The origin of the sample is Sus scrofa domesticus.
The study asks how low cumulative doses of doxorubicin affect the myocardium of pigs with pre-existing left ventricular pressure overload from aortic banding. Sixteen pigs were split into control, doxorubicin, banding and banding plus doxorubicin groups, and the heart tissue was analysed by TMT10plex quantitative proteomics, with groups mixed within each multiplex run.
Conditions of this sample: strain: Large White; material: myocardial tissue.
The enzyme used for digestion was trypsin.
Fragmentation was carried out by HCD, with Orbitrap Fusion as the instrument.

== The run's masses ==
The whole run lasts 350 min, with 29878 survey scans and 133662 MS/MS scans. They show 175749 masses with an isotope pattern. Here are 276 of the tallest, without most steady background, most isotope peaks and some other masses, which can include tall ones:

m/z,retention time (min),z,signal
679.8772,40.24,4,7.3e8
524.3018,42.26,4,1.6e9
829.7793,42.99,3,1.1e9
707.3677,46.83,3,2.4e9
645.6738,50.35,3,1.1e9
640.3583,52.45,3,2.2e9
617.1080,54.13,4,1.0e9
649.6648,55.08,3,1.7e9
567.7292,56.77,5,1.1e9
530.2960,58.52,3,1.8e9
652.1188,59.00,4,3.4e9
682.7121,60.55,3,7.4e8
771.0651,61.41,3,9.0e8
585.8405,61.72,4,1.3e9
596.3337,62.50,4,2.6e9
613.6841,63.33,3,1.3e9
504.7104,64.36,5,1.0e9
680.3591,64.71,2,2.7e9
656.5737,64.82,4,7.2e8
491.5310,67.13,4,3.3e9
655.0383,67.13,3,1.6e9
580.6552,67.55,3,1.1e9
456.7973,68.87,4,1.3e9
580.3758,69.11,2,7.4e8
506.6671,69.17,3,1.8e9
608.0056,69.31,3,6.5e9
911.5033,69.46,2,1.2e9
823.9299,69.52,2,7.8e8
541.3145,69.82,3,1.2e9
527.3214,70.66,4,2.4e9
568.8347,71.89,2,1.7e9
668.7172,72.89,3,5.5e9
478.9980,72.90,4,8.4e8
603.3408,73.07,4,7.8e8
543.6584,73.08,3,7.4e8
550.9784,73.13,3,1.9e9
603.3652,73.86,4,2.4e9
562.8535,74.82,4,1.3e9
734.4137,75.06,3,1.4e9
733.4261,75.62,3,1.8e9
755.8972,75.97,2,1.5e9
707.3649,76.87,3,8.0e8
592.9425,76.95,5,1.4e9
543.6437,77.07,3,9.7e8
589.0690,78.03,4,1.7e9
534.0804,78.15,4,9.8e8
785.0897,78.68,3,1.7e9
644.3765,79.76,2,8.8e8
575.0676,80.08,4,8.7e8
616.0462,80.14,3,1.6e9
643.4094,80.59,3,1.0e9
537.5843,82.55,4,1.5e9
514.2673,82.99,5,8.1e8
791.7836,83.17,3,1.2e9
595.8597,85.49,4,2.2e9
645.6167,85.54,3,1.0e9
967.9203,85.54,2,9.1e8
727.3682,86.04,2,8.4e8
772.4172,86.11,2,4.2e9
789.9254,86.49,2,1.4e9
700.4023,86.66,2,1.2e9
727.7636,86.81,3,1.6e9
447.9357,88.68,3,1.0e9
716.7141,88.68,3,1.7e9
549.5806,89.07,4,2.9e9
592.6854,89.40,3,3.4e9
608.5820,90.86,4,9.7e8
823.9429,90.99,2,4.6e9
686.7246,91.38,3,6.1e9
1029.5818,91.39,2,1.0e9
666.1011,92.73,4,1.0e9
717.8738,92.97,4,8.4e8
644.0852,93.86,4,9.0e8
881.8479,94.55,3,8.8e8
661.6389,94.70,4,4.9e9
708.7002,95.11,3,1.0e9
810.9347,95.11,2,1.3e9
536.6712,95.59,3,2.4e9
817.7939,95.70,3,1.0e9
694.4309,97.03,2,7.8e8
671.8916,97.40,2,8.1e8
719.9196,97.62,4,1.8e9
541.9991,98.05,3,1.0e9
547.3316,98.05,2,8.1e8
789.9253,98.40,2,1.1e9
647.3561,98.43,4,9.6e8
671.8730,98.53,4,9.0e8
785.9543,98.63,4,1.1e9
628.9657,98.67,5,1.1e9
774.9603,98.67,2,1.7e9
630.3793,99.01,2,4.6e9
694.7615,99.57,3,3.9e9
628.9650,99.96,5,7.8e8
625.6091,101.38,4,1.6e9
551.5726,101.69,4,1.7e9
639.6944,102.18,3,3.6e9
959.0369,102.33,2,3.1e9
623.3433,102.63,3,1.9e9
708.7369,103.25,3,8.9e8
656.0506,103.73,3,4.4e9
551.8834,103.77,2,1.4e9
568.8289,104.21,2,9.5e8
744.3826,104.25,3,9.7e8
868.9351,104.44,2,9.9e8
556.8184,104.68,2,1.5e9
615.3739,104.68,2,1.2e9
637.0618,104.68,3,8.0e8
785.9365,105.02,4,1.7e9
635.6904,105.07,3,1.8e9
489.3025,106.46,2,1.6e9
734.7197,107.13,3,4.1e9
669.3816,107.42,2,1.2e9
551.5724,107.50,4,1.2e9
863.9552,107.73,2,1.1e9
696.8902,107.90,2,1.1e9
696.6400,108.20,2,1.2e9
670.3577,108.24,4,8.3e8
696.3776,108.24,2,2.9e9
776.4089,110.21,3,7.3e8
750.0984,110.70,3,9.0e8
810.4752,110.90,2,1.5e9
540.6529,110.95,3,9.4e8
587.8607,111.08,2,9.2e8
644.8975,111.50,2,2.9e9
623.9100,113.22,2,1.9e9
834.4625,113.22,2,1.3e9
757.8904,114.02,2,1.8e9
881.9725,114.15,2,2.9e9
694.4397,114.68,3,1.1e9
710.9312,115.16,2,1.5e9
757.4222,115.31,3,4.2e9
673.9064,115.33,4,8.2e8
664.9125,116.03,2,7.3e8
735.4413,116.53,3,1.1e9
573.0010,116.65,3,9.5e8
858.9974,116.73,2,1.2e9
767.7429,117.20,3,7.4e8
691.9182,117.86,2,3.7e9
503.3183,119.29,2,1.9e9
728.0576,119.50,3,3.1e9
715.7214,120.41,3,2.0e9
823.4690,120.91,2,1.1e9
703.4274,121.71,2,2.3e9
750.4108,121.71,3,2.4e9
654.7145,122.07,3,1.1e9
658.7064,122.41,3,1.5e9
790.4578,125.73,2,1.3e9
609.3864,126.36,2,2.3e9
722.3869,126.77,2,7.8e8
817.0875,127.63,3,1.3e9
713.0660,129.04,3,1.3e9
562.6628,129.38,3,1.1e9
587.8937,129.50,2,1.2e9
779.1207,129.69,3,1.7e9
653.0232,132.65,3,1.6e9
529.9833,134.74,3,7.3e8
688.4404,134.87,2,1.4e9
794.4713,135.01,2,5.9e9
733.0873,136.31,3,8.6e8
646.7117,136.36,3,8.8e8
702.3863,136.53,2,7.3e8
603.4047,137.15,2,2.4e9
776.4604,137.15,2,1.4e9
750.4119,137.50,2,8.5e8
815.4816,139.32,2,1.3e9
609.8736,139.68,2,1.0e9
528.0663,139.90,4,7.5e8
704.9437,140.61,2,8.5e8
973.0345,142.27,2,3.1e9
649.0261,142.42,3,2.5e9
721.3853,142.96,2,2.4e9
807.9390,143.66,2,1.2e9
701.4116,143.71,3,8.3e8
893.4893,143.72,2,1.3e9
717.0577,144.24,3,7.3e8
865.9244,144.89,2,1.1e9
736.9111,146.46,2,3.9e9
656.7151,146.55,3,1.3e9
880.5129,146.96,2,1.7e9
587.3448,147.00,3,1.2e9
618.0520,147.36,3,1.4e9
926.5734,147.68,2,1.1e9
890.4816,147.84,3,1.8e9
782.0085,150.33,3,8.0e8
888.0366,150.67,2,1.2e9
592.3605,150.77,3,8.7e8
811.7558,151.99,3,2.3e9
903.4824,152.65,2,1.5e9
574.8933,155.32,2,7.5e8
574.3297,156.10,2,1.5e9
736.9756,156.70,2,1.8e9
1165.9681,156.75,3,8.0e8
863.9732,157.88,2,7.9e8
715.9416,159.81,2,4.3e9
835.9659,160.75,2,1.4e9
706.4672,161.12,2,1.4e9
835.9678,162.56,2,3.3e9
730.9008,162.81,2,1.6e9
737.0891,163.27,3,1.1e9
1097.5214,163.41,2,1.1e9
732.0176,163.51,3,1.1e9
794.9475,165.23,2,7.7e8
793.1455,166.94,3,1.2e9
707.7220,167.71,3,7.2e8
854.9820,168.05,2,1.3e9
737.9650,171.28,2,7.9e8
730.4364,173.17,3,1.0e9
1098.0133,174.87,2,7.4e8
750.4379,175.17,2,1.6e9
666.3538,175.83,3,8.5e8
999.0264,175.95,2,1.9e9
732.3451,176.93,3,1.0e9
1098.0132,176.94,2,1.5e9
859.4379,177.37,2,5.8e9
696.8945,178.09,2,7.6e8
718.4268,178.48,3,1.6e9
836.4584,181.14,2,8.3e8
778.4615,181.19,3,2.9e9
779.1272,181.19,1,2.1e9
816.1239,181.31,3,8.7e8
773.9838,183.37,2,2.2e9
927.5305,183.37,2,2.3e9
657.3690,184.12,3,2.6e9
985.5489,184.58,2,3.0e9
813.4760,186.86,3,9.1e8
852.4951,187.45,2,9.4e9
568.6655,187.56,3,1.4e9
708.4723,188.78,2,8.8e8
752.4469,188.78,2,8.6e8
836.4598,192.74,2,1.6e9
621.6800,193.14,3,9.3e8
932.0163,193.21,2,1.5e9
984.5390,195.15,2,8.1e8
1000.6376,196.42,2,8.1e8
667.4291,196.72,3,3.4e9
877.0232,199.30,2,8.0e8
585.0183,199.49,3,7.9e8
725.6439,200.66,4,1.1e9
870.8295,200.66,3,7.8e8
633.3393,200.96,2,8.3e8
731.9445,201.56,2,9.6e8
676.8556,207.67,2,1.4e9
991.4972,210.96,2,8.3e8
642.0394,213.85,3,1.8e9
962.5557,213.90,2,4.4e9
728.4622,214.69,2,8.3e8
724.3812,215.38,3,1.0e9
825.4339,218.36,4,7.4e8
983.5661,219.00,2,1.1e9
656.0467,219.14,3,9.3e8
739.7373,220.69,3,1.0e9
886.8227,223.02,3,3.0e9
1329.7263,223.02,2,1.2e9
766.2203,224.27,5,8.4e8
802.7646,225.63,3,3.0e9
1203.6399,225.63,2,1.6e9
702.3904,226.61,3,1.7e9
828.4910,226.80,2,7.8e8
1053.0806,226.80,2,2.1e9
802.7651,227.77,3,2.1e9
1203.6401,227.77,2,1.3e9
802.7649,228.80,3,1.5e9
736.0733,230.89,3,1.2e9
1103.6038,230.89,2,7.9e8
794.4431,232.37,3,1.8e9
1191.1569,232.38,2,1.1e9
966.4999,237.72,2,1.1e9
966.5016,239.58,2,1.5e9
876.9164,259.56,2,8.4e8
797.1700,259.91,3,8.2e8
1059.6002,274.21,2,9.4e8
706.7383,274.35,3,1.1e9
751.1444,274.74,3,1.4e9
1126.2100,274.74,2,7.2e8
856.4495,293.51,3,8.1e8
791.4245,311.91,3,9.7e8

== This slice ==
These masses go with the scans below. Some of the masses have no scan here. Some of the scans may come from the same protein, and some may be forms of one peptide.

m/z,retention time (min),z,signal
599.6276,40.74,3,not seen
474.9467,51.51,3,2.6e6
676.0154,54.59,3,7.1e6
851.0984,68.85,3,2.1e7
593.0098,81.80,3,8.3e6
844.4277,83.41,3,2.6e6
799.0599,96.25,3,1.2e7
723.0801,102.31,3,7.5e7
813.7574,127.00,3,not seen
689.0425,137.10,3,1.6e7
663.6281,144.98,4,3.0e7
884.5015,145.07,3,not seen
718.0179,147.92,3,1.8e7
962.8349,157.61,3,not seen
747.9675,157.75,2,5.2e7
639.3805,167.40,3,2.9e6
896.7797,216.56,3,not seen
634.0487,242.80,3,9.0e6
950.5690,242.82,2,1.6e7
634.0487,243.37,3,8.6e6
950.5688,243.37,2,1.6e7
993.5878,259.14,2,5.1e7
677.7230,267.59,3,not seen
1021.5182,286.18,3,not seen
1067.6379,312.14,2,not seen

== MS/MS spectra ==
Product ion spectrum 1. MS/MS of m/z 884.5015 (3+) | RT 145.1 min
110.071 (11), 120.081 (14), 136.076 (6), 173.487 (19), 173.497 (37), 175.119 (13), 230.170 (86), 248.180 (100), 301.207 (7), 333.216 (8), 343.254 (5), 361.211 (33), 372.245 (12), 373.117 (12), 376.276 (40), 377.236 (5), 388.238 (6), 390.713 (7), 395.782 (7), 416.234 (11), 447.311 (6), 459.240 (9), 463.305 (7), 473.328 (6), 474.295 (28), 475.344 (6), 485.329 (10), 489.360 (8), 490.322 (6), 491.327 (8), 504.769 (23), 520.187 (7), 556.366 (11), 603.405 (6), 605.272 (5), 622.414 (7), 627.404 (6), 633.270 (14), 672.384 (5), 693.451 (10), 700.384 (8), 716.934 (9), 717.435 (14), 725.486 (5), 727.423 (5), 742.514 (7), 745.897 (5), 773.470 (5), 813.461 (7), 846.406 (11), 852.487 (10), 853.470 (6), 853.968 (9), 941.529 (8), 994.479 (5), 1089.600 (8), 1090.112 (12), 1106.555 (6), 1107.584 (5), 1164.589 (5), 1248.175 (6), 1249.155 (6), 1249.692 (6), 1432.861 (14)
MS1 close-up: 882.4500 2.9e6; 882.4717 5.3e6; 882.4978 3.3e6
Assignments:
Imm-H 110.071
Imm-F 120.081
whole tag 230.170
a1 333.216
b1 361.211
int. PC(cam)D 373.117
y1 376.276
b2 474.295
int. PC(cam)DF 520.187
int. PC(cam)DFL 633.270
y10^2 716.934
y10^2 isotope 717.435
y4-NH3 725.486
y4 742.514
y11^2 773.470
b5 846.406
y16^2 1089.600
b7 1106.555
y10 1432.861
Top hit: (tmt)-MIPC(cam)DFLIPVQTQHPIRK(tmt)
Confidence: very likely

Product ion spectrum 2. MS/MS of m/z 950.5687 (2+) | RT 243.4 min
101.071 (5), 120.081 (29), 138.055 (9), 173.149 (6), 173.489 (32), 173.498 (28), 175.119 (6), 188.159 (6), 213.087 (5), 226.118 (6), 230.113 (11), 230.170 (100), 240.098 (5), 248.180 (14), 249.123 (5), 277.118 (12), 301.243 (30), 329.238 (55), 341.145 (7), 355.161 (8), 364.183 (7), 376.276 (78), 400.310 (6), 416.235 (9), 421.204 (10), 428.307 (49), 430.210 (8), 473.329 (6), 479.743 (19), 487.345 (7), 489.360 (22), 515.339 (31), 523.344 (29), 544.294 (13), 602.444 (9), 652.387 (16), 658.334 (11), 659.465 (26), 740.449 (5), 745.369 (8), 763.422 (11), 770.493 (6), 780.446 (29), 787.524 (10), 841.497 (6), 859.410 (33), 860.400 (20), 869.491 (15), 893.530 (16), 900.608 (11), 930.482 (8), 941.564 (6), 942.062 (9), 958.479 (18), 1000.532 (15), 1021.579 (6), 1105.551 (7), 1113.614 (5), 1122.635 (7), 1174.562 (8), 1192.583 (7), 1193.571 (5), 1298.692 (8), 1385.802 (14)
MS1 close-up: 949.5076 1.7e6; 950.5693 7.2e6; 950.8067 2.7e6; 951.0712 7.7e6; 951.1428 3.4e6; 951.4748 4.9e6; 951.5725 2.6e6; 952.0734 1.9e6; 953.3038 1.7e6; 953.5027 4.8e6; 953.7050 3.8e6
Assignments:
Imm-Q 101.071
int. PQ 226.118
whole tag 230.170
a1 301.243
b1 329.238
int. PQE 355.161
y1 376.276
a2 400.310
b2 428.307
int. MLQG 430.210
a3 487.345
y2 489.360
b3 515.339
y3 602.444
y4 659.465
b5 740.449
y5-NH3 770.493
y5 787.524
a6 841.497
b6 869.491
y6 900.608
p-H2O^2 941.564
p-NH3^2 942.062
b7 1000.532
b8 1113.614
b10 1298.692
y10 1385.802
Top hit: (tmt)-VVSPQEMLQGLLK(tmt)
Confidence: near certain
Another precursor seems to contribute: (tmt)-ADGANSNVFSMFEQTQIQEFK(tmt), charge 3, m/z 950.47; its peaks: b2 416.235, y2 523.344, b4 544.294, y3 652.387, b5 658.334, b6 745.369, y4 780.446, b7 859.410, y5 893.530, b8 958.479, b9 1105.551, y7 1122.635, b10 1192.583

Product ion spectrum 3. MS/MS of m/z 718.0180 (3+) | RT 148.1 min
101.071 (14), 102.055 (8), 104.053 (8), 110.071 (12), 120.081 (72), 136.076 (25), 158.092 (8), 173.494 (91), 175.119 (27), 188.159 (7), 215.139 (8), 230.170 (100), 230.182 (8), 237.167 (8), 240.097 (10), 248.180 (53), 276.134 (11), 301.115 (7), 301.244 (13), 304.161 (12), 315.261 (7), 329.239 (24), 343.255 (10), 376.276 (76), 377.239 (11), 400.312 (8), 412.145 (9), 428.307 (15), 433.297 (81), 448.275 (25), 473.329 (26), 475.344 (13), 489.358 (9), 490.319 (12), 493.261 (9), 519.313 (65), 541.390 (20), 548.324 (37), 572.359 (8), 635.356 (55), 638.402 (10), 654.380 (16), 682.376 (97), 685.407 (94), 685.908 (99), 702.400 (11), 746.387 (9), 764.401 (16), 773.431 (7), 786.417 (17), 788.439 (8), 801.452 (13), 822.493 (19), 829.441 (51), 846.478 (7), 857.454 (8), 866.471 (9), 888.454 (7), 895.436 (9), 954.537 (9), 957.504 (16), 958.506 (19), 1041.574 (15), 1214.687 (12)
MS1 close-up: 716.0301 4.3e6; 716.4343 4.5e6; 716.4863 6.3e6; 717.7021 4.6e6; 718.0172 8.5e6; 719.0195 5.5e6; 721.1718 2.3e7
Assignments:
Imm-Q 101.071
Imm-E 102.055
Imm-M 104.053
Imm-F 120.081
Imm-Y 136.076
whole tag 230.170
int. FQ 276.134
int. QGD 301.115
y1 376.276
b1 377.239
y2 433.297
b2 448.275
b3 519.313
y3 548.324
y4 635.356
a4 654.380
b4 682.376
y5-H2O 746.387
y5 764.401
a5 801.452
b5 829.441
y6 895.436
b6 957.504
b6 isotope 958.506
Top hit: (tmt)-FAAYFQQGDMESN(deam)GK(tmt)
Confidence: near certain

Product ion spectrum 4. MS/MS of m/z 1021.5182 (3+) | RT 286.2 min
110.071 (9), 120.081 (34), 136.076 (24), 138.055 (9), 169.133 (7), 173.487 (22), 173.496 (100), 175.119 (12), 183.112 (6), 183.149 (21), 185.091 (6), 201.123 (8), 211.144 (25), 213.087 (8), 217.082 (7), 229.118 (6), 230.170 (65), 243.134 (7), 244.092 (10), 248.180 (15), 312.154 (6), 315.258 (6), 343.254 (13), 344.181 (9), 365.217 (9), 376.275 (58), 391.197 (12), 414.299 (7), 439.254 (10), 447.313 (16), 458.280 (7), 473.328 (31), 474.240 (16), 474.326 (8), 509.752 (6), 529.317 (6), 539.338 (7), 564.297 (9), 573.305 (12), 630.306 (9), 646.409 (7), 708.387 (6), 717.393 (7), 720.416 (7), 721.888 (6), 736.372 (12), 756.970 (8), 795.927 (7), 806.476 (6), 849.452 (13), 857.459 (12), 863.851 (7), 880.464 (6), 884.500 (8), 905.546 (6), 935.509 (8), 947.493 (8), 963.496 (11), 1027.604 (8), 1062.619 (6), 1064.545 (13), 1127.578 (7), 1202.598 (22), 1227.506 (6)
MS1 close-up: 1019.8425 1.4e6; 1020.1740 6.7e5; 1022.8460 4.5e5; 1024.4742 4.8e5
Assignments:
Imm-Y 136.076
y1 175.119
whole tag 230.170
a1 315.258
b1 343.254
b2 458.280
b3 573.305
b4 736.372
b5 849.452
b6 963.496
b7 1064.545
y11 1202.598
Top hit: (tmt)-LDDYLNTPLLDEIDPNSAEELTVSR isolated at M+1
Confidence: very likely

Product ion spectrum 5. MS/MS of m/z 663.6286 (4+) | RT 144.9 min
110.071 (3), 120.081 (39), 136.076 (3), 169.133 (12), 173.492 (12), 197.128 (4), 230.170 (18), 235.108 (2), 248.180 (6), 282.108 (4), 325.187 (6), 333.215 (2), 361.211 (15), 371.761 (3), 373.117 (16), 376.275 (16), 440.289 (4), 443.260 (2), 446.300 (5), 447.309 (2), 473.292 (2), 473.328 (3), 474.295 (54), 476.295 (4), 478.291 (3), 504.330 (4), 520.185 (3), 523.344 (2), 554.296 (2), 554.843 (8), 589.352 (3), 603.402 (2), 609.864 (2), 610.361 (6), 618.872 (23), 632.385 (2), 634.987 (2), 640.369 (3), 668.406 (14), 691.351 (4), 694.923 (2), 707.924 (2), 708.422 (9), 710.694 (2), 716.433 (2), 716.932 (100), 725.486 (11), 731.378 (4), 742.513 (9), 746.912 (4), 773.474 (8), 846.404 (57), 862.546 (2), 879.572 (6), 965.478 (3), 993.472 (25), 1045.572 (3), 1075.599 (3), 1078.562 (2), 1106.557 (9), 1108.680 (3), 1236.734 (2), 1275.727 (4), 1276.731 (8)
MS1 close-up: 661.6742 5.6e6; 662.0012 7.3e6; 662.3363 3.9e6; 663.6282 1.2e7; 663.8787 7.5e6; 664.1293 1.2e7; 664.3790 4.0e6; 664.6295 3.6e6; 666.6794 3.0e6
Same neutral mass as scan 1, in a different charge state and at about the same time. Recurring here: scan 1's b1, b2, b5, b7, y1, y4, y10^2 and y11^2.
Assignments:
Imm-H 110.071
Imm-F 120.081
int. PV-CO 169.133
int. PV 197.128
whole tag 230.170
int. PVQ 325.187
a1 333.215
b1 361.211
y4^2 371.761
int. PC(cam)D 373.117
y1 376.275
y5^2 440.289
a2 446.300
b2 474.295
y10^3 478.291
int. PC(cam)DF 520.185
int. PVQTQ 554.296
y7^2 554.843
y8-H2O^2 609.864
y8-NH3^2 610.361
y8^2 618.872
y9^2 668.406
int. PVQTQH 691.351
y10-H2O^2 707.924
y10-NH3^2 708.422
y10^2 716.932
y4-NH3 725.486
b4 731.378
y4 742.513
y11^2 773.474
b5 846.404
y5-NH3 862.546
y5 879.572
a6 965.478
b6 993.472
a7 1078.562
b7 1106.557
y7 1108.680
y8 1236.734
Top hit: (tmt)-MIPC(cam)DFLIPVQTQHPIRK(tmt)
Confidence: near certain

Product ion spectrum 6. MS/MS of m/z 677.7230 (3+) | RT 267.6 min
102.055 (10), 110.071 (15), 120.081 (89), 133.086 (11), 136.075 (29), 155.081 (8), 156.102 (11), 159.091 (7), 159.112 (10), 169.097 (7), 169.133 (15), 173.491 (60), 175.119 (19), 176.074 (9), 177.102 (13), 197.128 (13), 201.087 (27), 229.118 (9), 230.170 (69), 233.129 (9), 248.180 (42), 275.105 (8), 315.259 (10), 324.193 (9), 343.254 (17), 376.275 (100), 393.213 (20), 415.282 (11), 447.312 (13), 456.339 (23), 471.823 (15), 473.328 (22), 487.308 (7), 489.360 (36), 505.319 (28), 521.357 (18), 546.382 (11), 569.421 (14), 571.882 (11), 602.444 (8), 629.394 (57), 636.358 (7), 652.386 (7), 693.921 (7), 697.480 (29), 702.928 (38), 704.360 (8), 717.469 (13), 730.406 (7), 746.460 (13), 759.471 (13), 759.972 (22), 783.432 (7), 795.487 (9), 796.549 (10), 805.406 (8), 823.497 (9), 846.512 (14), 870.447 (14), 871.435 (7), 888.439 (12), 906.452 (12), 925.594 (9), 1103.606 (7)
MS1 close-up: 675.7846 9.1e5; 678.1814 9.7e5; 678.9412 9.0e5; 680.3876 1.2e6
Assignments:
Imm-E 102.055
y1 175.119
whole tag 230.170
a1 315.259
b1 343.254
b2 456.339
b3 569.421
b4 697.480
y6 704.360
b5 796.549
y7 805.406
y8-H2O 888.439
y8 906.452
b6 925.594
Top hit: (tmt)-LLLQVESLTTELSAER
Confidence: very likely

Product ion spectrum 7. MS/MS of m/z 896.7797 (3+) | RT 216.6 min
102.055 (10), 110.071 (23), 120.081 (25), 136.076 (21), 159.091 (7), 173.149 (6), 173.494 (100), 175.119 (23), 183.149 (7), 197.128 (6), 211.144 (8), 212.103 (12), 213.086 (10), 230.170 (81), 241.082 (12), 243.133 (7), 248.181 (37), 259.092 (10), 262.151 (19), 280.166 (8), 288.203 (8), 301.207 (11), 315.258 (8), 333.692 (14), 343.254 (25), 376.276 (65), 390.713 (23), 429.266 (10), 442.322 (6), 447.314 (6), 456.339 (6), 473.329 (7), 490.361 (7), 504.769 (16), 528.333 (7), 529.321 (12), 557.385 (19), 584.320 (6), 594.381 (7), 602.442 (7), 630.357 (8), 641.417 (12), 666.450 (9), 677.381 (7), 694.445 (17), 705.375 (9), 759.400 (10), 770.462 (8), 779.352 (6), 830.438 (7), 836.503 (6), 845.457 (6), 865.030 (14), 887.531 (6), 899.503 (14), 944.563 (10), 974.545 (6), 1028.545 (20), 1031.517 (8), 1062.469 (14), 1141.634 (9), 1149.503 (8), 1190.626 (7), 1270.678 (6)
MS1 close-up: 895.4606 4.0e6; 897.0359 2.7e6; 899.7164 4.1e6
Assignments:
Imm-E 102.055
y1 175.119
whole tag 230.170
a1 315.258
b1 343.254
b3 528.333
y5 630.357
b4 641.417
y6 759.400
b5 770.462
y7 830.438
b6 899.503
b7 1028.545
y9 1031.517
b8 1141.634
b9 1270.678
Top hit: (tmt)-LGQLEEELEEEQSNAELLNDR isolated at M+1
Confidence: near certain

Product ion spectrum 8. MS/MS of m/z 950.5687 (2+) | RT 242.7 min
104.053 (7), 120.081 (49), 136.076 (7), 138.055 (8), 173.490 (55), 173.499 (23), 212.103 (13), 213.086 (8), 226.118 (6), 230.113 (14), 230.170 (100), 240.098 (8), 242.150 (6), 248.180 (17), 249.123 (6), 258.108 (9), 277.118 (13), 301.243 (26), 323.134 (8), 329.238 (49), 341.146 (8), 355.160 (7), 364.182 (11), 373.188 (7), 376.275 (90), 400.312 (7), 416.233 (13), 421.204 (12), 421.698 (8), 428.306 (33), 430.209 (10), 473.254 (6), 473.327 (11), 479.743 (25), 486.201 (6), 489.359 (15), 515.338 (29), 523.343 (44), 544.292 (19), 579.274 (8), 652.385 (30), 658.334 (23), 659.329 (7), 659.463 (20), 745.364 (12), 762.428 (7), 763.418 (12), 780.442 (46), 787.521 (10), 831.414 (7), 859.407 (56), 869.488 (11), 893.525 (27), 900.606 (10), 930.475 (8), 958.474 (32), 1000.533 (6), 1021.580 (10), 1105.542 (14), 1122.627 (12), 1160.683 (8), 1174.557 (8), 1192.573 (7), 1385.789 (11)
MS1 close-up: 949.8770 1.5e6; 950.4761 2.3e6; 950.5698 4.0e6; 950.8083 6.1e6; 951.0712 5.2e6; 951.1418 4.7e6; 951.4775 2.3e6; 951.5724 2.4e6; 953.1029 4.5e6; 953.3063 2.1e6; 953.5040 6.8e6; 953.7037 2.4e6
Same precursor as scan 2. Shared peaks include scan 2's b6, b7, y1, y2, y4, y5, y6 and y10.
Assignments:
Imm-M 104.053
whole tag 230.170
a1 301.243
b1 329.238
int. PQE 355.160
int. MLQ 373.188
y1 376.275
a2 400.312
b2 428.306
int. MLQG 430.209
int. PQEM 486.201
y2 489.359
b3 515.338
y4 659.463
y5 787.521
b6 869.488
y6 900.606
b7 1000.533
y8 1160.683
y10 1385.789
Top hit: (tmt)-VVSPQEMLQGLLK(tmt)
Confidence: near certain
Another precursor seems to contribute: (tmt)-ADGANSNVFSMFEQTQIQEFK(tmt), charge 3, m/z 950.47; its peaks: b2 416.233, b3 473.254, y2 523.343, b4 544.292, y3 652.385, b5 658.334, b6 745.364, y4 780.442, b7 859.407, y5 893.525, b8 958.474, y6 1021.580, b9 1105.542, y7 1122.627, b10 1192.573

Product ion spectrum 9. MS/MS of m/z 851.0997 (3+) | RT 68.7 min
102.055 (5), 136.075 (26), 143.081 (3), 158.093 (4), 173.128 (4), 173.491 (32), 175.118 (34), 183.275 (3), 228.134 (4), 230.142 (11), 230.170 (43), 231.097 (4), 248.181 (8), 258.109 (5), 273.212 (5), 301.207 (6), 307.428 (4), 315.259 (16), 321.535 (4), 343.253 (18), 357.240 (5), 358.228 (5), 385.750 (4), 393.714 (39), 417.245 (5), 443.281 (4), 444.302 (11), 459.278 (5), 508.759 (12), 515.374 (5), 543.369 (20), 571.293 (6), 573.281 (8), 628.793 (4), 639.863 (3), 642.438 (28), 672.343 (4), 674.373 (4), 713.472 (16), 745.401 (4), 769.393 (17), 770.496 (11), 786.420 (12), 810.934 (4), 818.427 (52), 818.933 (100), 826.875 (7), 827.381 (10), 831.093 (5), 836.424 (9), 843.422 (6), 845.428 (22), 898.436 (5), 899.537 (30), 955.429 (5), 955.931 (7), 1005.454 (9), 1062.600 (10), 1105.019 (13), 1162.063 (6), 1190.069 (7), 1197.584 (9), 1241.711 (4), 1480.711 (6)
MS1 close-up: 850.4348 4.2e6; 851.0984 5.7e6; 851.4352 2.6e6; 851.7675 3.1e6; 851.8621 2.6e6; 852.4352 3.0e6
Assignments:
Imm-E 102.055
Imm-Y 136.075
y1-NH3 158.093
y1 175.118
int. VAG 228.134
y3^2 230.142
whole tag 230.170
int. TE 231.097
int. EQ 258.109
a1 315.259
b1 343.253
y6^2 393.714
b2 444.302
y3 459.278
y8^2 508.759
a3 515.374
b3 543.369
y4-NH3 571.293
y9^2 573.281
y10-H2O^2 628.793
b4 642.438
y5-NH3 672.343
b5 713.472
y6-NH3 769.393
b6 770.496
y6 786.420
y13^2 826.875
y13^2 isotope 827.381
p-NH3^3 845.428
y7-NH3 898.436
b7 899.537
y16^2 955.429
y16^2 isotope 955.931
b8 1062.600
y19^2 1105.019
Top hit: (tmt)-ITVVAGEYNTEETEPTEQRR
Confidence: near certain

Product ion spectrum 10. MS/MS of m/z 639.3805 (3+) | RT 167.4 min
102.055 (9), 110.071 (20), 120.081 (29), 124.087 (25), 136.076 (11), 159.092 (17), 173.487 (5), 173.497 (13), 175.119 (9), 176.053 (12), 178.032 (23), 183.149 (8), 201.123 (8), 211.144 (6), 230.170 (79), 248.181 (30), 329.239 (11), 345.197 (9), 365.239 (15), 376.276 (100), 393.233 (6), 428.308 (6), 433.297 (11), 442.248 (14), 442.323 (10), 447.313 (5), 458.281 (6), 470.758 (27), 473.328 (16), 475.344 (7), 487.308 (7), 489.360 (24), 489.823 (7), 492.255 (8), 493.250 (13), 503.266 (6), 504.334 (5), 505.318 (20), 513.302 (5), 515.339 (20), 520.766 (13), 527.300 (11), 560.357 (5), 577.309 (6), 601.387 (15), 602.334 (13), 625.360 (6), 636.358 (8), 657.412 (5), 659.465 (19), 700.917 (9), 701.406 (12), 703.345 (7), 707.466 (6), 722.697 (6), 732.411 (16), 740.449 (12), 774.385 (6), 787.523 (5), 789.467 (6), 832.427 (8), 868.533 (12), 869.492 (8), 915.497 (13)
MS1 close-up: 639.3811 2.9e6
Compared with scan 2, the neutral mass is about 16.00 Da heavier. The peaks in common include scan 2's b2, b3, b5, b6, y1, y2, y4 and y5.
Assignments:
Imm-E 102.055
whole tag 230.170
b1 329.239
y1 376.276
b2 428.308
y2 489.360
b3 515.339
y4 659.465
y10^2 701.406
b5 740.449
y5 787.523
b6 869.492
Top hit: (tmt)-VVSPQEM(ox)LQGLLK(tmt)
Confidence: near certain

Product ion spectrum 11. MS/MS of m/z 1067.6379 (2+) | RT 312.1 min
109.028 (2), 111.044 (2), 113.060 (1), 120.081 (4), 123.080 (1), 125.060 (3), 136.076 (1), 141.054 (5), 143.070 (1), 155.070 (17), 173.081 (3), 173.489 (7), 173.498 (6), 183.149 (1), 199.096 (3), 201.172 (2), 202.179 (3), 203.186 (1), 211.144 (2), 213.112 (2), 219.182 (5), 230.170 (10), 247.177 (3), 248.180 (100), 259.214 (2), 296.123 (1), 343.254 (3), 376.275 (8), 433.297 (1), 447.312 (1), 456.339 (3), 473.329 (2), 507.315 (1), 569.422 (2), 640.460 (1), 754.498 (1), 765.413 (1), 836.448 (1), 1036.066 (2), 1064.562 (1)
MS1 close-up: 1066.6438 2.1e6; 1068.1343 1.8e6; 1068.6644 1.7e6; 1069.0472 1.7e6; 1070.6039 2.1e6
Assignments:
Imm-F 120.081
whole tag 230.170
b1 343.254
y1 376.275
b2 456.339
y2 507.315
b3 569.422
b4 640.460
b5 754.498
Top hit: (tmt)-ILLANFLAQTEALMK(tmt)
Confidence: very likely

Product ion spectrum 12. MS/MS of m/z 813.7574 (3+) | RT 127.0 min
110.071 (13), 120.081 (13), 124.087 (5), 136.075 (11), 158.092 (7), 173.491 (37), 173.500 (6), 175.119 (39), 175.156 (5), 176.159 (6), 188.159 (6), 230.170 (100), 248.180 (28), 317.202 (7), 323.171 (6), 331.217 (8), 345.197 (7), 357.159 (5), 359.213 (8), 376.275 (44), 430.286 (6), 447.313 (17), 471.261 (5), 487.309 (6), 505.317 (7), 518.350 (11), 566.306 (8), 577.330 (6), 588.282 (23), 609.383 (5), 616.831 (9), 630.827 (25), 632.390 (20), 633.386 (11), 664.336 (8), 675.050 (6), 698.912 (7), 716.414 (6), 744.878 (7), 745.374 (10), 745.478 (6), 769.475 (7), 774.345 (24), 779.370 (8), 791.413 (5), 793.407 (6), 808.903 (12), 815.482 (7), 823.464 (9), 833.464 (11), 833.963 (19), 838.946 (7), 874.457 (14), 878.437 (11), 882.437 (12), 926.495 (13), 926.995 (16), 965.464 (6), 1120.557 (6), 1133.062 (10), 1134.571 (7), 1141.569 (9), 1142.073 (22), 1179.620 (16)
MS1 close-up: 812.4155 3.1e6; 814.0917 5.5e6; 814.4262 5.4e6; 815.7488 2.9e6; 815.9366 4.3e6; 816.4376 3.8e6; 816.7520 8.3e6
Assignments:
Imm-F 120.081
y1-NH3 158.092
y1 175.119
whole tag 230.170
a1 331.217
int. PMQ 357.159
b1 359.213
b6^2 566.306
y5 577.330
b3 588.282
b7^2 630.827
b9^2 744.878
b9^2 isotope 745.374
b5 774.345
b10^2 808.903
y7 823.464
y12^2 833.464
y12^2 isotope 833.963
b11^2 882.437
y14^2 926.495
y14^2 isotope 926.995
y10 1179.620
Top hit: (tmt)-ENDADK(tmt)EPMQFVTSTLR
Confidence: near certain

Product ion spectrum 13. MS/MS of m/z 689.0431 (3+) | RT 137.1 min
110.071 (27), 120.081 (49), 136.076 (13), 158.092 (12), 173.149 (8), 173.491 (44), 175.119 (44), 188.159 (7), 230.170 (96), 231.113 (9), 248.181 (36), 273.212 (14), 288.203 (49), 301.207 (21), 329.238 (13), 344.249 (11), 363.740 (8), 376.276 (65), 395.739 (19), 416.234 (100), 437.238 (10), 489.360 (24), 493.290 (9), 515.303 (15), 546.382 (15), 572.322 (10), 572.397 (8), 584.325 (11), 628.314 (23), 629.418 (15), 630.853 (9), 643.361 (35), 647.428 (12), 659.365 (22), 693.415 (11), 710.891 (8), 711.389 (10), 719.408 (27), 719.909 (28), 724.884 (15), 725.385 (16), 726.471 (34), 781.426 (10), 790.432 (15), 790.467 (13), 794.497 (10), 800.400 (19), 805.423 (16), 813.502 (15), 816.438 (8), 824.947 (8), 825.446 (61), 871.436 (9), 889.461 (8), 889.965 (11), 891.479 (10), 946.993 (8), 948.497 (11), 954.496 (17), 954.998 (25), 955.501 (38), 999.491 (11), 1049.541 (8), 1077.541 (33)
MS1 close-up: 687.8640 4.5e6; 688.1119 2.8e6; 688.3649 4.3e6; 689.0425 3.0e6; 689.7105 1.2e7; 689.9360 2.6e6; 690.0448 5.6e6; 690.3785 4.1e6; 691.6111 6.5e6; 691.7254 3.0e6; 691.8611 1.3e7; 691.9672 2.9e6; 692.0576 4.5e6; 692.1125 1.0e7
Assignments:
Imm-F 120.081
y1-NH3 158.092
y1 175.119
whole tag 230.170
a1 273.212
y2 288.203
b1 301.207
b2 416.234
b5^2 493.290
b4 628.314
b7^2 630.853
b8^2 659.365
y10-NH3^2 710.891
y10-NH3^2 isotope 711.389
y10^2 719.408
y10^2 isotope 719.909
b9^2 724.884
b9^2 isotope 725.385
b10^2 781.426
y7 805.423
b11^2 824.947
y12^2 825.446
b12^2 889.461
b12^2 isotope 889.965
Top hit: (tmt)-ADPDK(tmt)FQGMISELR
Confidence: near certain

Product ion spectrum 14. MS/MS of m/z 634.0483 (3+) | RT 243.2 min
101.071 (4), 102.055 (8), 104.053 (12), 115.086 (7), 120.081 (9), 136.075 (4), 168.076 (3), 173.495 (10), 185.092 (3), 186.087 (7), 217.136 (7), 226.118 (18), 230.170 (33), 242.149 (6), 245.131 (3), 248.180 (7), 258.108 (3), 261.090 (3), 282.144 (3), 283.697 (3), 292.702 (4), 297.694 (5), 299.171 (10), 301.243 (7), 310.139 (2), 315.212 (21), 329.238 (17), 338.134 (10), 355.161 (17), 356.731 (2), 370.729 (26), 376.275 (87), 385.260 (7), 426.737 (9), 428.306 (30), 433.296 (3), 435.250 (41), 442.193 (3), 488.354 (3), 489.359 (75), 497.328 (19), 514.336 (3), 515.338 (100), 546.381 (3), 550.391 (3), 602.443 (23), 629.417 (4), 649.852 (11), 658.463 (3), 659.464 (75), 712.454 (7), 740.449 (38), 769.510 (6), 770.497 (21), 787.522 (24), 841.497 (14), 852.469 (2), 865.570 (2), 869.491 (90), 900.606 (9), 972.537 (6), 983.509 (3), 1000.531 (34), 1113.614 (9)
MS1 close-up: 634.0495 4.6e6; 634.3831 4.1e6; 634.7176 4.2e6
The same neutral mass as scan 2, in a different charge state and at about the same time. The peaks in common include that scan's b7, b8, y1, y2, y3, y4, y5 and y6.
Assignments:
Imm-Q 101.071
Imm-E 102.055
Imm-M 104.053
int. SP 185.092
int. QG 186.087
int. ML-CO 217.136
int. PQ 226.118
whole tag 230.170
int. LQ 242.149
int. ML 245.131
int. QE 258.108
int. EM 261.090
int. LQG 299.171
a1 301.243
b1 329.238
int. PQE 355.161
y1 376.275
b2 428.306
int. SPQE 442.193
y2 489.359
b3-H2O 497.328
b3 515.338
y3 602.443
y4 659.464
a5 712.454
b5 740.449
y5-NH3 770.497
y5 787.522
a6 841.497
b6-NH3 852.469
b6 869.491
y6 900.606
a7 972.537
b7-NH3 983.509
b7 1000.531
b8 1113.614
Top hit: (tmt)-VVSPQEMLQGLLK(tmt)
Confidence: near certain

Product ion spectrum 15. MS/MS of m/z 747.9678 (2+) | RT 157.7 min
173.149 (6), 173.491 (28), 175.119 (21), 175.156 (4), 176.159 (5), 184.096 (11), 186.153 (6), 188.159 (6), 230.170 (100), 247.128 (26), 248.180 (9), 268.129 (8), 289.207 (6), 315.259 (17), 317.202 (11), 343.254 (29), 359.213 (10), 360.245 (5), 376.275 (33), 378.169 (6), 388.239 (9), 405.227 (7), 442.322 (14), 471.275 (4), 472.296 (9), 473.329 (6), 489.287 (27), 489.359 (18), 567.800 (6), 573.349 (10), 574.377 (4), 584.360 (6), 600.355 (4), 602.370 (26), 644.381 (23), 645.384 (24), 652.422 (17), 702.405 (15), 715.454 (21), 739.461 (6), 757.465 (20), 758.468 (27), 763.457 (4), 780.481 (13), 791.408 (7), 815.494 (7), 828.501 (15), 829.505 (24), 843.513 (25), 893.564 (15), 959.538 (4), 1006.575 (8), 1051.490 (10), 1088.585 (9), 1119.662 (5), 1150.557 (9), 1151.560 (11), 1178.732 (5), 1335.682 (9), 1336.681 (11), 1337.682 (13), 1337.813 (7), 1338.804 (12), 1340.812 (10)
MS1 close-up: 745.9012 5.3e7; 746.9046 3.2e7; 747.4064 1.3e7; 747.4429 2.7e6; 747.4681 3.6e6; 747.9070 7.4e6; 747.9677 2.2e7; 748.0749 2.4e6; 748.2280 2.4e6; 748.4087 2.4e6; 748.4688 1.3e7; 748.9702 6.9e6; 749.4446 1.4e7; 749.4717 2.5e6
Assignments:
whole tag 230.170
a1 289.207
b1 317.202
a2 360.245
y1 376.275
b2 388.239
b3-H2O 471.275
b3 489.287
y2 489.359
a4 574.377
b4-H2O 584.360
b4 602.370
y3 652.422
b5 715.454
p-NH3^2 739.461
y4-NH3 763.457
y4 780.481
b6 843.513
y5 893.564
b7 1006.575
b8 1119.662
y8 1178.732
Top hit: (tmt)-SATILQYLK(tmt)
Confidence: near certain
Another precursor seems to contribute: (tmt)-LVMELSGEMVR, charge 2, m/z 746.90; its peaks: y1 175.119, y3 405.227, b2 442.322, b4 702.405, y7 791.408, b5 815.494, b7 959.538, y9 1051.490, b8 1088.585, y10 1150.557

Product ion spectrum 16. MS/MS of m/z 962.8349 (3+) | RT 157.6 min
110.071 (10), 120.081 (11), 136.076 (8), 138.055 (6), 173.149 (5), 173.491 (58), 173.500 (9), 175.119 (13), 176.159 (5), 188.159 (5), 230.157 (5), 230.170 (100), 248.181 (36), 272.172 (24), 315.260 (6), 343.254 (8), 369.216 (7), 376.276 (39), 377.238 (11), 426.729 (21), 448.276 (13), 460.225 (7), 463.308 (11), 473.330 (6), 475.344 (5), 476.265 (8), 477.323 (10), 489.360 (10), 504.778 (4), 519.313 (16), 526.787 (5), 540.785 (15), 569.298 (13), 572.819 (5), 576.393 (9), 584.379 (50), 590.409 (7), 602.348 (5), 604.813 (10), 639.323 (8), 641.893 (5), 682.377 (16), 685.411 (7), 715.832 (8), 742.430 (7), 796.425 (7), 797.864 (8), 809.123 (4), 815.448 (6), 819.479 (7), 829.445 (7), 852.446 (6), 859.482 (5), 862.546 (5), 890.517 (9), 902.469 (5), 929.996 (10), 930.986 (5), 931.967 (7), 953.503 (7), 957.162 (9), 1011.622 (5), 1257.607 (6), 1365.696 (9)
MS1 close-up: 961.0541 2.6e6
Relative to scan 3, this peptide measures about 734.45 Da heavier. Recurring here: scan 3's b1, b2, b3, b4, b5 and y1.
Assignments:
Imm-F 120.081
Imm-Y 136.076
whole tag 230.170
y1 376.276
b1 377.238
b2 448.276
y2 477.323
b3 519.313
y6^2 584.379
y3 590.409
y7^2 641.893
b4 682.377
y8^2 685.411
y10^2 815.448
b5 829.445
p-NH3^3 957.162
b9 1257.607
Top hit: (tmt)-FAAYFQQGDMESN(deam)GK(tmt)YITK(tmt)
Confidence: near certain

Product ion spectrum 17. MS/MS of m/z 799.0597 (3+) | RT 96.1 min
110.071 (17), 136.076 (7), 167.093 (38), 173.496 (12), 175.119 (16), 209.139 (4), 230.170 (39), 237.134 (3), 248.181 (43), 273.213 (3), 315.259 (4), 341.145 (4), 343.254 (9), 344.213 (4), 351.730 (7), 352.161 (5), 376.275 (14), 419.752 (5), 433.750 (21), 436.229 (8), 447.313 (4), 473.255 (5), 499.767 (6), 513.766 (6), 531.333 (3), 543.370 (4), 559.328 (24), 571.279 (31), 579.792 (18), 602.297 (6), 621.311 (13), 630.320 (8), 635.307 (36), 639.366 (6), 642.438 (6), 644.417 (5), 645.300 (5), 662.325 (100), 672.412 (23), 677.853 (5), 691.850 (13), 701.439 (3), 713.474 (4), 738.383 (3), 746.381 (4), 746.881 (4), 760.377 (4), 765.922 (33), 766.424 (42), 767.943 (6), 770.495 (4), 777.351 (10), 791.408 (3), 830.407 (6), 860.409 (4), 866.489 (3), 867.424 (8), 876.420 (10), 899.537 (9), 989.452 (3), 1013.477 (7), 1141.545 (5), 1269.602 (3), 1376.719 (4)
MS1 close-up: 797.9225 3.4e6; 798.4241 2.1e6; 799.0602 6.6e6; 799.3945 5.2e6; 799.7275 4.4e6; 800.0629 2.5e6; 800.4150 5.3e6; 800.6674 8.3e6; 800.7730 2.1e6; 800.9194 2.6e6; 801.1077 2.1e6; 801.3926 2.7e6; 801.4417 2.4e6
Compared with scan 9, the neutral mass is about 156.12 Da lighter. Recurring here: that scan's b1, b3, b4, b5, b6, b7 and y1.
Assignments:
Imm-Y 136.076
y1 175.119
whole tag 230.170
a1 315.259
b1 343.254
b3 543.370
y5 630.320
b4 642.438
b5 713.474
b6 770.495
y7 860.409
b7 899.537
y8 989.452
Top hit: (tmt)-ITVVAGEYNTEETEPTEQR
Confidence: very likely

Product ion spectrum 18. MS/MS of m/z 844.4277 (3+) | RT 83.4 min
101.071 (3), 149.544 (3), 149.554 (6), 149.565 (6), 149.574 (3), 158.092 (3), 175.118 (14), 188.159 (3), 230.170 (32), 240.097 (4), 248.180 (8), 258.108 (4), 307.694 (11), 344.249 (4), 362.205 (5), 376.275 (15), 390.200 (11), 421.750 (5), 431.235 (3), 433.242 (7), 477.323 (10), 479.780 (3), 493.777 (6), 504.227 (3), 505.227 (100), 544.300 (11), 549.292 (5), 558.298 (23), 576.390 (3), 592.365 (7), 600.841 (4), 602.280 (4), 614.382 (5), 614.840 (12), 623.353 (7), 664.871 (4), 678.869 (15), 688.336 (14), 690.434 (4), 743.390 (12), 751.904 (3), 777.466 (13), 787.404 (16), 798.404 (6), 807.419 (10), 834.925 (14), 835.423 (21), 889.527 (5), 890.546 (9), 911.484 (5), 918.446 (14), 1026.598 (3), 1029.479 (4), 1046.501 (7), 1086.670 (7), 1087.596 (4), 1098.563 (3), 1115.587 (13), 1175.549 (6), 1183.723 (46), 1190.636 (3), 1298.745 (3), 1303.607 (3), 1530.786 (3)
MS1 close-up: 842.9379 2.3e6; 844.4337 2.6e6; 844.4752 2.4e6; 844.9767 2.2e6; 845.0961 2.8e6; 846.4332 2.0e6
Assignments:
Imm-Q 101.071
y1-NH3 158.092
y1 175.118
whole tag 230.170
b3^2 307.694
b5^2 421.750
y3 431.235
b7^2 493.777
b8-H2O^2 549.292
b8^2 558.298
b3 614.382
b9^2 614.840
b10^2 678.869
y5 688.336
b11^2 743.390
y6 787.404
b12^2 807.419
y7 918.446
y8-NH3 1029.479
y8 1046.501
a8 1087.596
b8-NH3 1098.563
b8 1115.587
y9 1175.549
y10 1303.607
Top hit: (tmt)-RLDVEGSELQEQMVEQQQR
Confidence: near certain
Another precursor seems to contribute: (tmt)-C(cam)DPPVISNVTK(tmt), charge 2, m/z 844.47; its peaks: y1 376.275, y2 477.323, b2 505.227, y3 576.390, b3 602.280, y4 690.434, y5 777.466, b5 798.404, y6 890.546, b6 911.484, y8 1086.670, y9 1183.723, y10 1298.745

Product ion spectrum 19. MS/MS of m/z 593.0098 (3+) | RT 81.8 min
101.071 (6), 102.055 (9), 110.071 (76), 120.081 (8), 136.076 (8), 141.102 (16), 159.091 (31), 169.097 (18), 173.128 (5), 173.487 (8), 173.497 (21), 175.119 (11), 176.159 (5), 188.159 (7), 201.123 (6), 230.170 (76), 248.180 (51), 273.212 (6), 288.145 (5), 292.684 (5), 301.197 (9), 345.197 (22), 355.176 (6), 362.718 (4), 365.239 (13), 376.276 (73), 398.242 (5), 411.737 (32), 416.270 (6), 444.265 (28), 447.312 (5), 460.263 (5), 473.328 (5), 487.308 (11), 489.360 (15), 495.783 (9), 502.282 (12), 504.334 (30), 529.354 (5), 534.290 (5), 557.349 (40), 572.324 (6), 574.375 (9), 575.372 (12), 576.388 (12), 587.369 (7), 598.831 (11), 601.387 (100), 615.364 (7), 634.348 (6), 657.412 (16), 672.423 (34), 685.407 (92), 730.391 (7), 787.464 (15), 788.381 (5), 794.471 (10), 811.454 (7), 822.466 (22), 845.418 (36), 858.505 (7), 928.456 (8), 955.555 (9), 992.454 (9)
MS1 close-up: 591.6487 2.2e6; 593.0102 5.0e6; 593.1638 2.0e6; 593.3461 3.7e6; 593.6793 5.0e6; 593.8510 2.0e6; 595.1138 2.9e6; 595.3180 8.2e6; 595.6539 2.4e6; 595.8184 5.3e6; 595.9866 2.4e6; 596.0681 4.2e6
Assignments:
Imm-Q 101.071
Imm-H 110.071
int. PA-CO 141.102
Imm-W 159.091
int. PA 169.097
whole tag 230.170
y3-NH3^2 292.684
y3^2 301.197
b1 345.197
int. PAW 355.176
y1 376.276
b5^2 411.737
a2 416.270
b2 444.265
b6^2 460.263
y2-NH3 487.308
b7^2 495.783
y2 504.334
a3 529.354
b3 557.349
y3 601.387
a4 657.412
b4 685.407
y4 787.464
a5 794.471
b5 822.466
y5 858.505
y6 955.555
Top hit: (tmt)-DVLQHPAWPQK(tmt)
Confidence: near certain

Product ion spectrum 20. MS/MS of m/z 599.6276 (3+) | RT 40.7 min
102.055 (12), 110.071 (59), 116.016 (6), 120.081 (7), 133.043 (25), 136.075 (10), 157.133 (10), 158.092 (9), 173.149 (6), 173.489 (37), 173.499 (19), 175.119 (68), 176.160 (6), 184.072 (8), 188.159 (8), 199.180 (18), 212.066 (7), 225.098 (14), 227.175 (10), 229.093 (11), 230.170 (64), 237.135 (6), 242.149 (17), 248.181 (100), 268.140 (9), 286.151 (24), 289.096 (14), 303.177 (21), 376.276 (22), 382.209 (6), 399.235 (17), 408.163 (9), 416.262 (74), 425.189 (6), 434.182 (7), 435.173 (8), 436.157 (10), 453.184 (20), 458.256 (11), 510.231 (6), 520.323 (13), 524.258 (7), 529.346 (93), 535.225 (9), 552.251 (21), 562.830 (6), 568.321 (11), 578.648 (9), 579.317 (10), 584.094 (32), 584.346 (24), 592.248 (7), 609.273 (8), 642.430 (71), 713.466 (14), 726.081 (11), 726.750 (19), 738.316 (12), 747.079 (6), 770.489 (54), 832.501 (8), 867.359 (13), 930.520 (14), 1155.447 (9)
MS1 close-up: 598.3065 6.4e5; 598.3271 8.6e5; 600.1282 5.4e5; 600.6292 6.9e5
Assignments:
Imm-E 102.055
Imm-H 110.071
Imm-C(cam) 133.043
y1-NH3 158.092
y1 175.119
int. LL-CO 199.180
b2-NH3 212.066
int. SH 225.098
int. LL 227.175
b2 229.093
int. HV 237.135
int. LQ 242.149
y2-NH3 286.151
int. C(cam)GA 289.096
y2 303.177
y3-NH3 399.235
y3 416.262
a4 425.189
b8^2 434.182
b4-H2O 435.173
b4-NH3 436.157
b4 453.184
a5 524.258
y4 529.346
b5-NH3 535.225
b5 552.251
b6-NH3 592.248
b6 609.273
y5 642.430
y6 713.466
b7 738.316
y7 770.489
b8 867.359
y8 930.520
b11 1155.447
Top hit: NNSHVGEEC(cam)GALLLQR
Confidence: near certain

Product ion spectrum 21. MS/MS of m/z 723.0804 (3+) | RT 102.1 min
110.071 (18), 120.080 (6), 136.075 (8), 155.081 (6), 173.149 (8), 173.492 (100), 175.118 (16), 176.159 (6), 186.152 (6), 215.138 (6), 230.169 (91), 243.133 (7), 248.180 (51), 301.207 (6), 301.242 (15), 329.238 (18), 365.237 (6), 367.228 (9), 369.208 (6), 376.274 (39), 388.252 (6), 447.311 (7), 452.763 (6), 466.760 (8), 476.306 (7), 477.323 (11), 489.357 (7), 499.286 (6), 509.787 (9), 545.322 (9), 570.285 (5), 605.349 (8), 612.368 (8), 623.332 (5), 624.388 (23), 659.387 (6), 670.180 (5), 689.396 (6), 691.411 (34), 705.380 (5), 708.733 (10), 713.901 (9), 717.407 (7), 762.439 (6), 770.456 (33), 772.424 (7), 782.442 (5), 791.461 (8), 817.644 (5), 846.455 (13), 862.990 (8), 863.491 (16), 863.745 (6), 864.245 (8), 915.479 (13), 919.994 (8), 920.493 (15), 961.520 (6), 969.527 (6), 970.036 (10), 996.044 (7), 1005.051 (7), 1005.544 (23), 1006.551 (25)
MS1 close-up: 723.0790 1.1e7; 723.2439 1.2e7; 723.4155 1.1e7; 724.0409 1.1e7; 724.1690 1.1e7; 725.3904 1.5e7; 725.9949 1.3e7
Assignments:
Imm-F 120.080
whole tag 230.169
a1 301.242
b1 329.238
y1 376.274
b6^2 466.760
b2 476.306
y2 477.323
b3 605.349
y3 624.388
p-NH3^3 717.407
b12^2 772.424
b6-NH3 915.479
y14^2 919.994
y14^2 isotope 920.493
Top hit: (tmt)-VFEGNRPTNSIVFTK(tmt)
Confidence: near certain

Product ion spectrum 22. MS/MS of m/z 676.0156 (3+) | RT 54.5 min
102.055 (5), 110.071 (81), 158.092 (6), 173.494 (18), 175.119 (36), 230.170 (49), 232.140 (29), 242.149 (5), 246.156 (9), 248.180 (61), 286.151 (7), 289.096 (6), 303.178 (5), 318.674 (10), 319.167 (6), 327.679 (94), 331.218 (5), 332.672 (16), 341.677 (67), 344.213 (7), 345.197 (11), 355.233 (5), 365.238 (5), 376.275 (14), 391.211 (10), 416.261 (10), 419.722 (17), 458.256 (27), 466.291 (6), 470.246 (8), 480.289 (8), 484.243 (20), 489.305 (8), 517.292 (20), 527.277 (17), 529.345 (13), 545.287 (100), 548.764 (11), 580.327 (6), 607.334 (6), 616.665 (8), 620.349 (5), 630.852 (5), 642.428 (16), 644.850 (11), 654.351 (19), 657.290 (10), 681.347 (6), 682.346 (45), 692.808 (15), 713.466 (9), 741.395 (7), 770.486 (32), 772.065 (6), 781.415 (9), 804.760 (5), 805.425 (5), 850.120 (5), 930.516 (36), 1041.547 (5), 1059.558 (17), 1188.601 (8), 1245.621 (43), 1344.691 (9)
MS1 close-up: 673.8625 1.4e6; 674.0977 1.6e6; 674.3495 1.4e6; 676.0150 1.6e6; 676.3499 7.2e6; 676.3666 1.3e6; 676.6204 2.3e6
Compared with scan 20, the neutral mass is about 229.16 Da heavier. The peaks in common include that scan's y1, y2, y3, y4, y5, y6, y7 and y8. Shifted by that mass, divided by the ion's charge: scan 20's b2 to 458.256, b4 to 682.346, b5 to 781.415, b8^2 to 548.764.
Assignments:
Imm-E 102.055
Imm-H 110.071
y1-NH3 158.092
y1 175.119
whole tag 230.170
int. LQ 242.149
y2-NH3 286.151
int. C(cam)GA 289.096
y2 303.178
b4-H2O^2 332.672
b4^2 341.677
b1 344.213
int. LLQ 355.233
b5^2 391.211
y3 416.261
b6^2 419.722
b2 458.256
b7^2 484.243
a3 517.292
b3-H2O 527.277
y4 529.345
b3 545.287
b8^2 548.764
y5 642.428
a4 654.351
b10^2 657.290
b4 682.346
b11^2 692.808
y6 713.466
y7 770.486
b5 781.415
y8 930.516
y9-H2O 1041.547
y9 1059.558
y10 1188.601
y11 1245.621
y12 1344.691
Top hit: (tmt)-NNSHVGEEC(cam)GALLLQR
Confidence: near certain

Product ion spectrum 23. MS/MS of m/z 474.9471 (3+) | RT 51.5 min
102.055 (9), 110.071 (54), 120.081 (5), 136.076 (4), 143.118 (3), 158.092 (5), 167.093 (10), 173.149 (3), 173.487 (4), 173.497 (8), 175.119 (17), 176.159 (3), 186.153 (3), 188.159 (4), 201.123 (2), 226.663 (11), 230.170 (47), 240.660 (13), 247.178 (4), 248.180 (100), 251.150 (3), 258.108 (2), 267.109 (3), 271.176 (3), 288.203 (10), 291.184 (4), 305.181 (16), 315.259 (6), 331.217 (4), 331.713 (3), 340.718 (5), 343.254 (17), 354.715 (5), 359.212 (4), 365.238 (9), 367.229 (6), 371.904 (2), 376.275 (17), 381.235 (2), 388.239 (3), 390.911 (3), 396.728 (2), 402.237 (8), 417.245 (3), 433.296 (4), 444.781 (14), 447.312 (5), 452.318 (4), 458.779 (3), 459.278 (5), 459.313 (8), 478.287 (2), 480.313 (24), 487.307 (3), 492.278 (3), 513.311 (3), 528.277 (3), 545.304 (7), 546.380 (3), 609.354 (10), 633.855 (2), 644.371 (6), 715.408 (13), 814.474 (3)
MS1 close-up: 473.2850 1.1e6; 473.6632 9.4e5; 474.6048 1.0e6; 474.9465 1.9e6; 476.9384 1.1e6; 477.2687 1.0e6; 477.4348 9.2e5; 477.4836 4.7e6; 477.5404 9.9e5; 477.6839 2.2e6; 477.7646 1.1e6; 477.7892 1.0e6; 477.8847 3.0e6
Assignments:
Imm-E 102.055
Imm-H 110.071
y1-NH3 158.092
y1 175.119
whole tag 230.170
b2^2 240.660
y2-NH3 271.176
y2 288.203
b3^2 305.181
a1 315.259
b1 343.254
b4^2 354.715
y3 417.245
a2 452.318
b2 480.313
y4-NH3 528.277
y4 545.304
b3 609.354
y5 644.371
y6 715.408
y7 814.474
Top hit: (tmt)-IHEVAVQELR
Confidence: near certain

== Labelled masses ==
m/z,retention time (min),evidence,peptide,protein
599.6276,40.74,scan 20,NNSHVGEEC(cam)GALLLQR,SERHL2
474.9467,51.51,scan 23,(tmt)-IHEVAVQELR,Myosin-9 (A0A480TAH1)
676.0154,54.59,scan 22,(tmt)-NNSHVGEEC(cam)GALLLQR,SERHL2
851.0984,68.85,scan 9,(tmt)-ITVVAGEYNTEETEPTEQRR,F9
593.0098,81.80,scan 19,(tmt)-DVLQHPAWPQK(tmt),COL18A1
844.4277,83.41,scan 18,(tmt)-RLDVEGSELQEQMVEQQQR,Myosin-9 (A0A480TAH1)
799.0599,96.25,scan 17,(tmt)-ITVVAGEYNTEETEPTEQR,F9
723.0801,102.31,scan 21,(tmt)-VFEGNRPTNSIVFTK(tmt),GPI
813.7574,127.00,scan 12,(tmt)-ENDADK(tmt)EPMQFVTSTLR,SERHL2
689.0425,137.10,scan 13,(tmt)-ADPDK(tmt)FQGMISELR,COL18A1
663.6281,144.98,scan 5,(tmt)-MIPC(cam)DFLIPVQTQHPIRK(tmt),GPI
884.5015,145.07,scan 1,(tmt)-MIPC(cam)DFLIPVQTQHPIRK(tmt),GPI
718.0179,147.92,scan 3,(tmt)-FAAYFQQGDMESN(deam)GK(tmt),GPI
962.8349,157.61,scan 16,(tmt)-FAAYFQQGDMESN(deam)GK(tmt)YITK(tmt),GPI
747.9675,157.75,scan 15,(tmt)-SATILQYLK(tmt),F9
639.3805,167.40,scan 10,(tmt)-VVSPQEM(ox)LQGLLK(tmt),SERHL2
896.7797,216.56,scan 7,(tmt)-LGQLEEELEEEQSNAELLNDR isolated at M+1,Myosin-9 (A0A480TAH1)
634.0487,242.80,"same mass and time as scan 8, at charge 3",(tmt)-VVSPQEMLQGLLK(tmt),SERHL2
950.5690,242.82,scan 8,(tmt)-VVSPQEMLQGLLK(tmt),SERHL2
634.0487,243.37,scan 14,(tmt)-VVSPQEMLQGLLK(tmt),SERHL2
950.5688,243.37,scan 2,(tmt)-VVSPQEMLQGLLK(tmt),SERHL2
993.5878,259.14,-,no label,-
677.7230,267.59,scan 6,(tmt)-LLLQVESLTTELSAER,Myosin-9 (A0A480TAH1)
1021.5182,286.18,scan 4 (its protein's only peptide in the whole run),(tmt)-LDDYLNTPLLDEIDPNSAEELTVSR isolated at M+1,CLIC2 (rests on one peptide)
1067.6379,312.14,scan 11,(tmt)-ILLANFLAQTEALMK(tmt),GPI

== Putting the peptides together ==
- Scans 1, 3, 5, 11, 16 and 21: 5 peptides of Glucose-6-phosphate isomerase (GPI, P08059). These scans cover residues 348-366, 401-418, 424-438 and 467-481 of its 558 residues.
- Scans 2, 8, 10, 12, 14, 20 and 22: 3 peptides of Serine hydrolase like 2 (SERHL2, A0A4X1W3U6). These scans cover residues 163-191 and 249-265 of its 351 residues.
- Scans 6, 7, 18 and 23: 4 peptides of Myosin-9 (A0A480TAH1). These scans cover residues 1052-1070, 1182-1191, 1731-1751 and 1755-1770 of its 1974 residues.
- Scans 9, 15 and 17: 3 peptides of Coagulation factor IX (F9, P16293). These scans cover residues 231-250 and 321-329 of its 409 residues.
- Scans 13 and 19: 2 peptides of Collagen alpha-1(XVIII) chain (COL18A1, A0A286ZIL9). These scans cover residues 636-649 and 1678-1688 of its 1755 residues.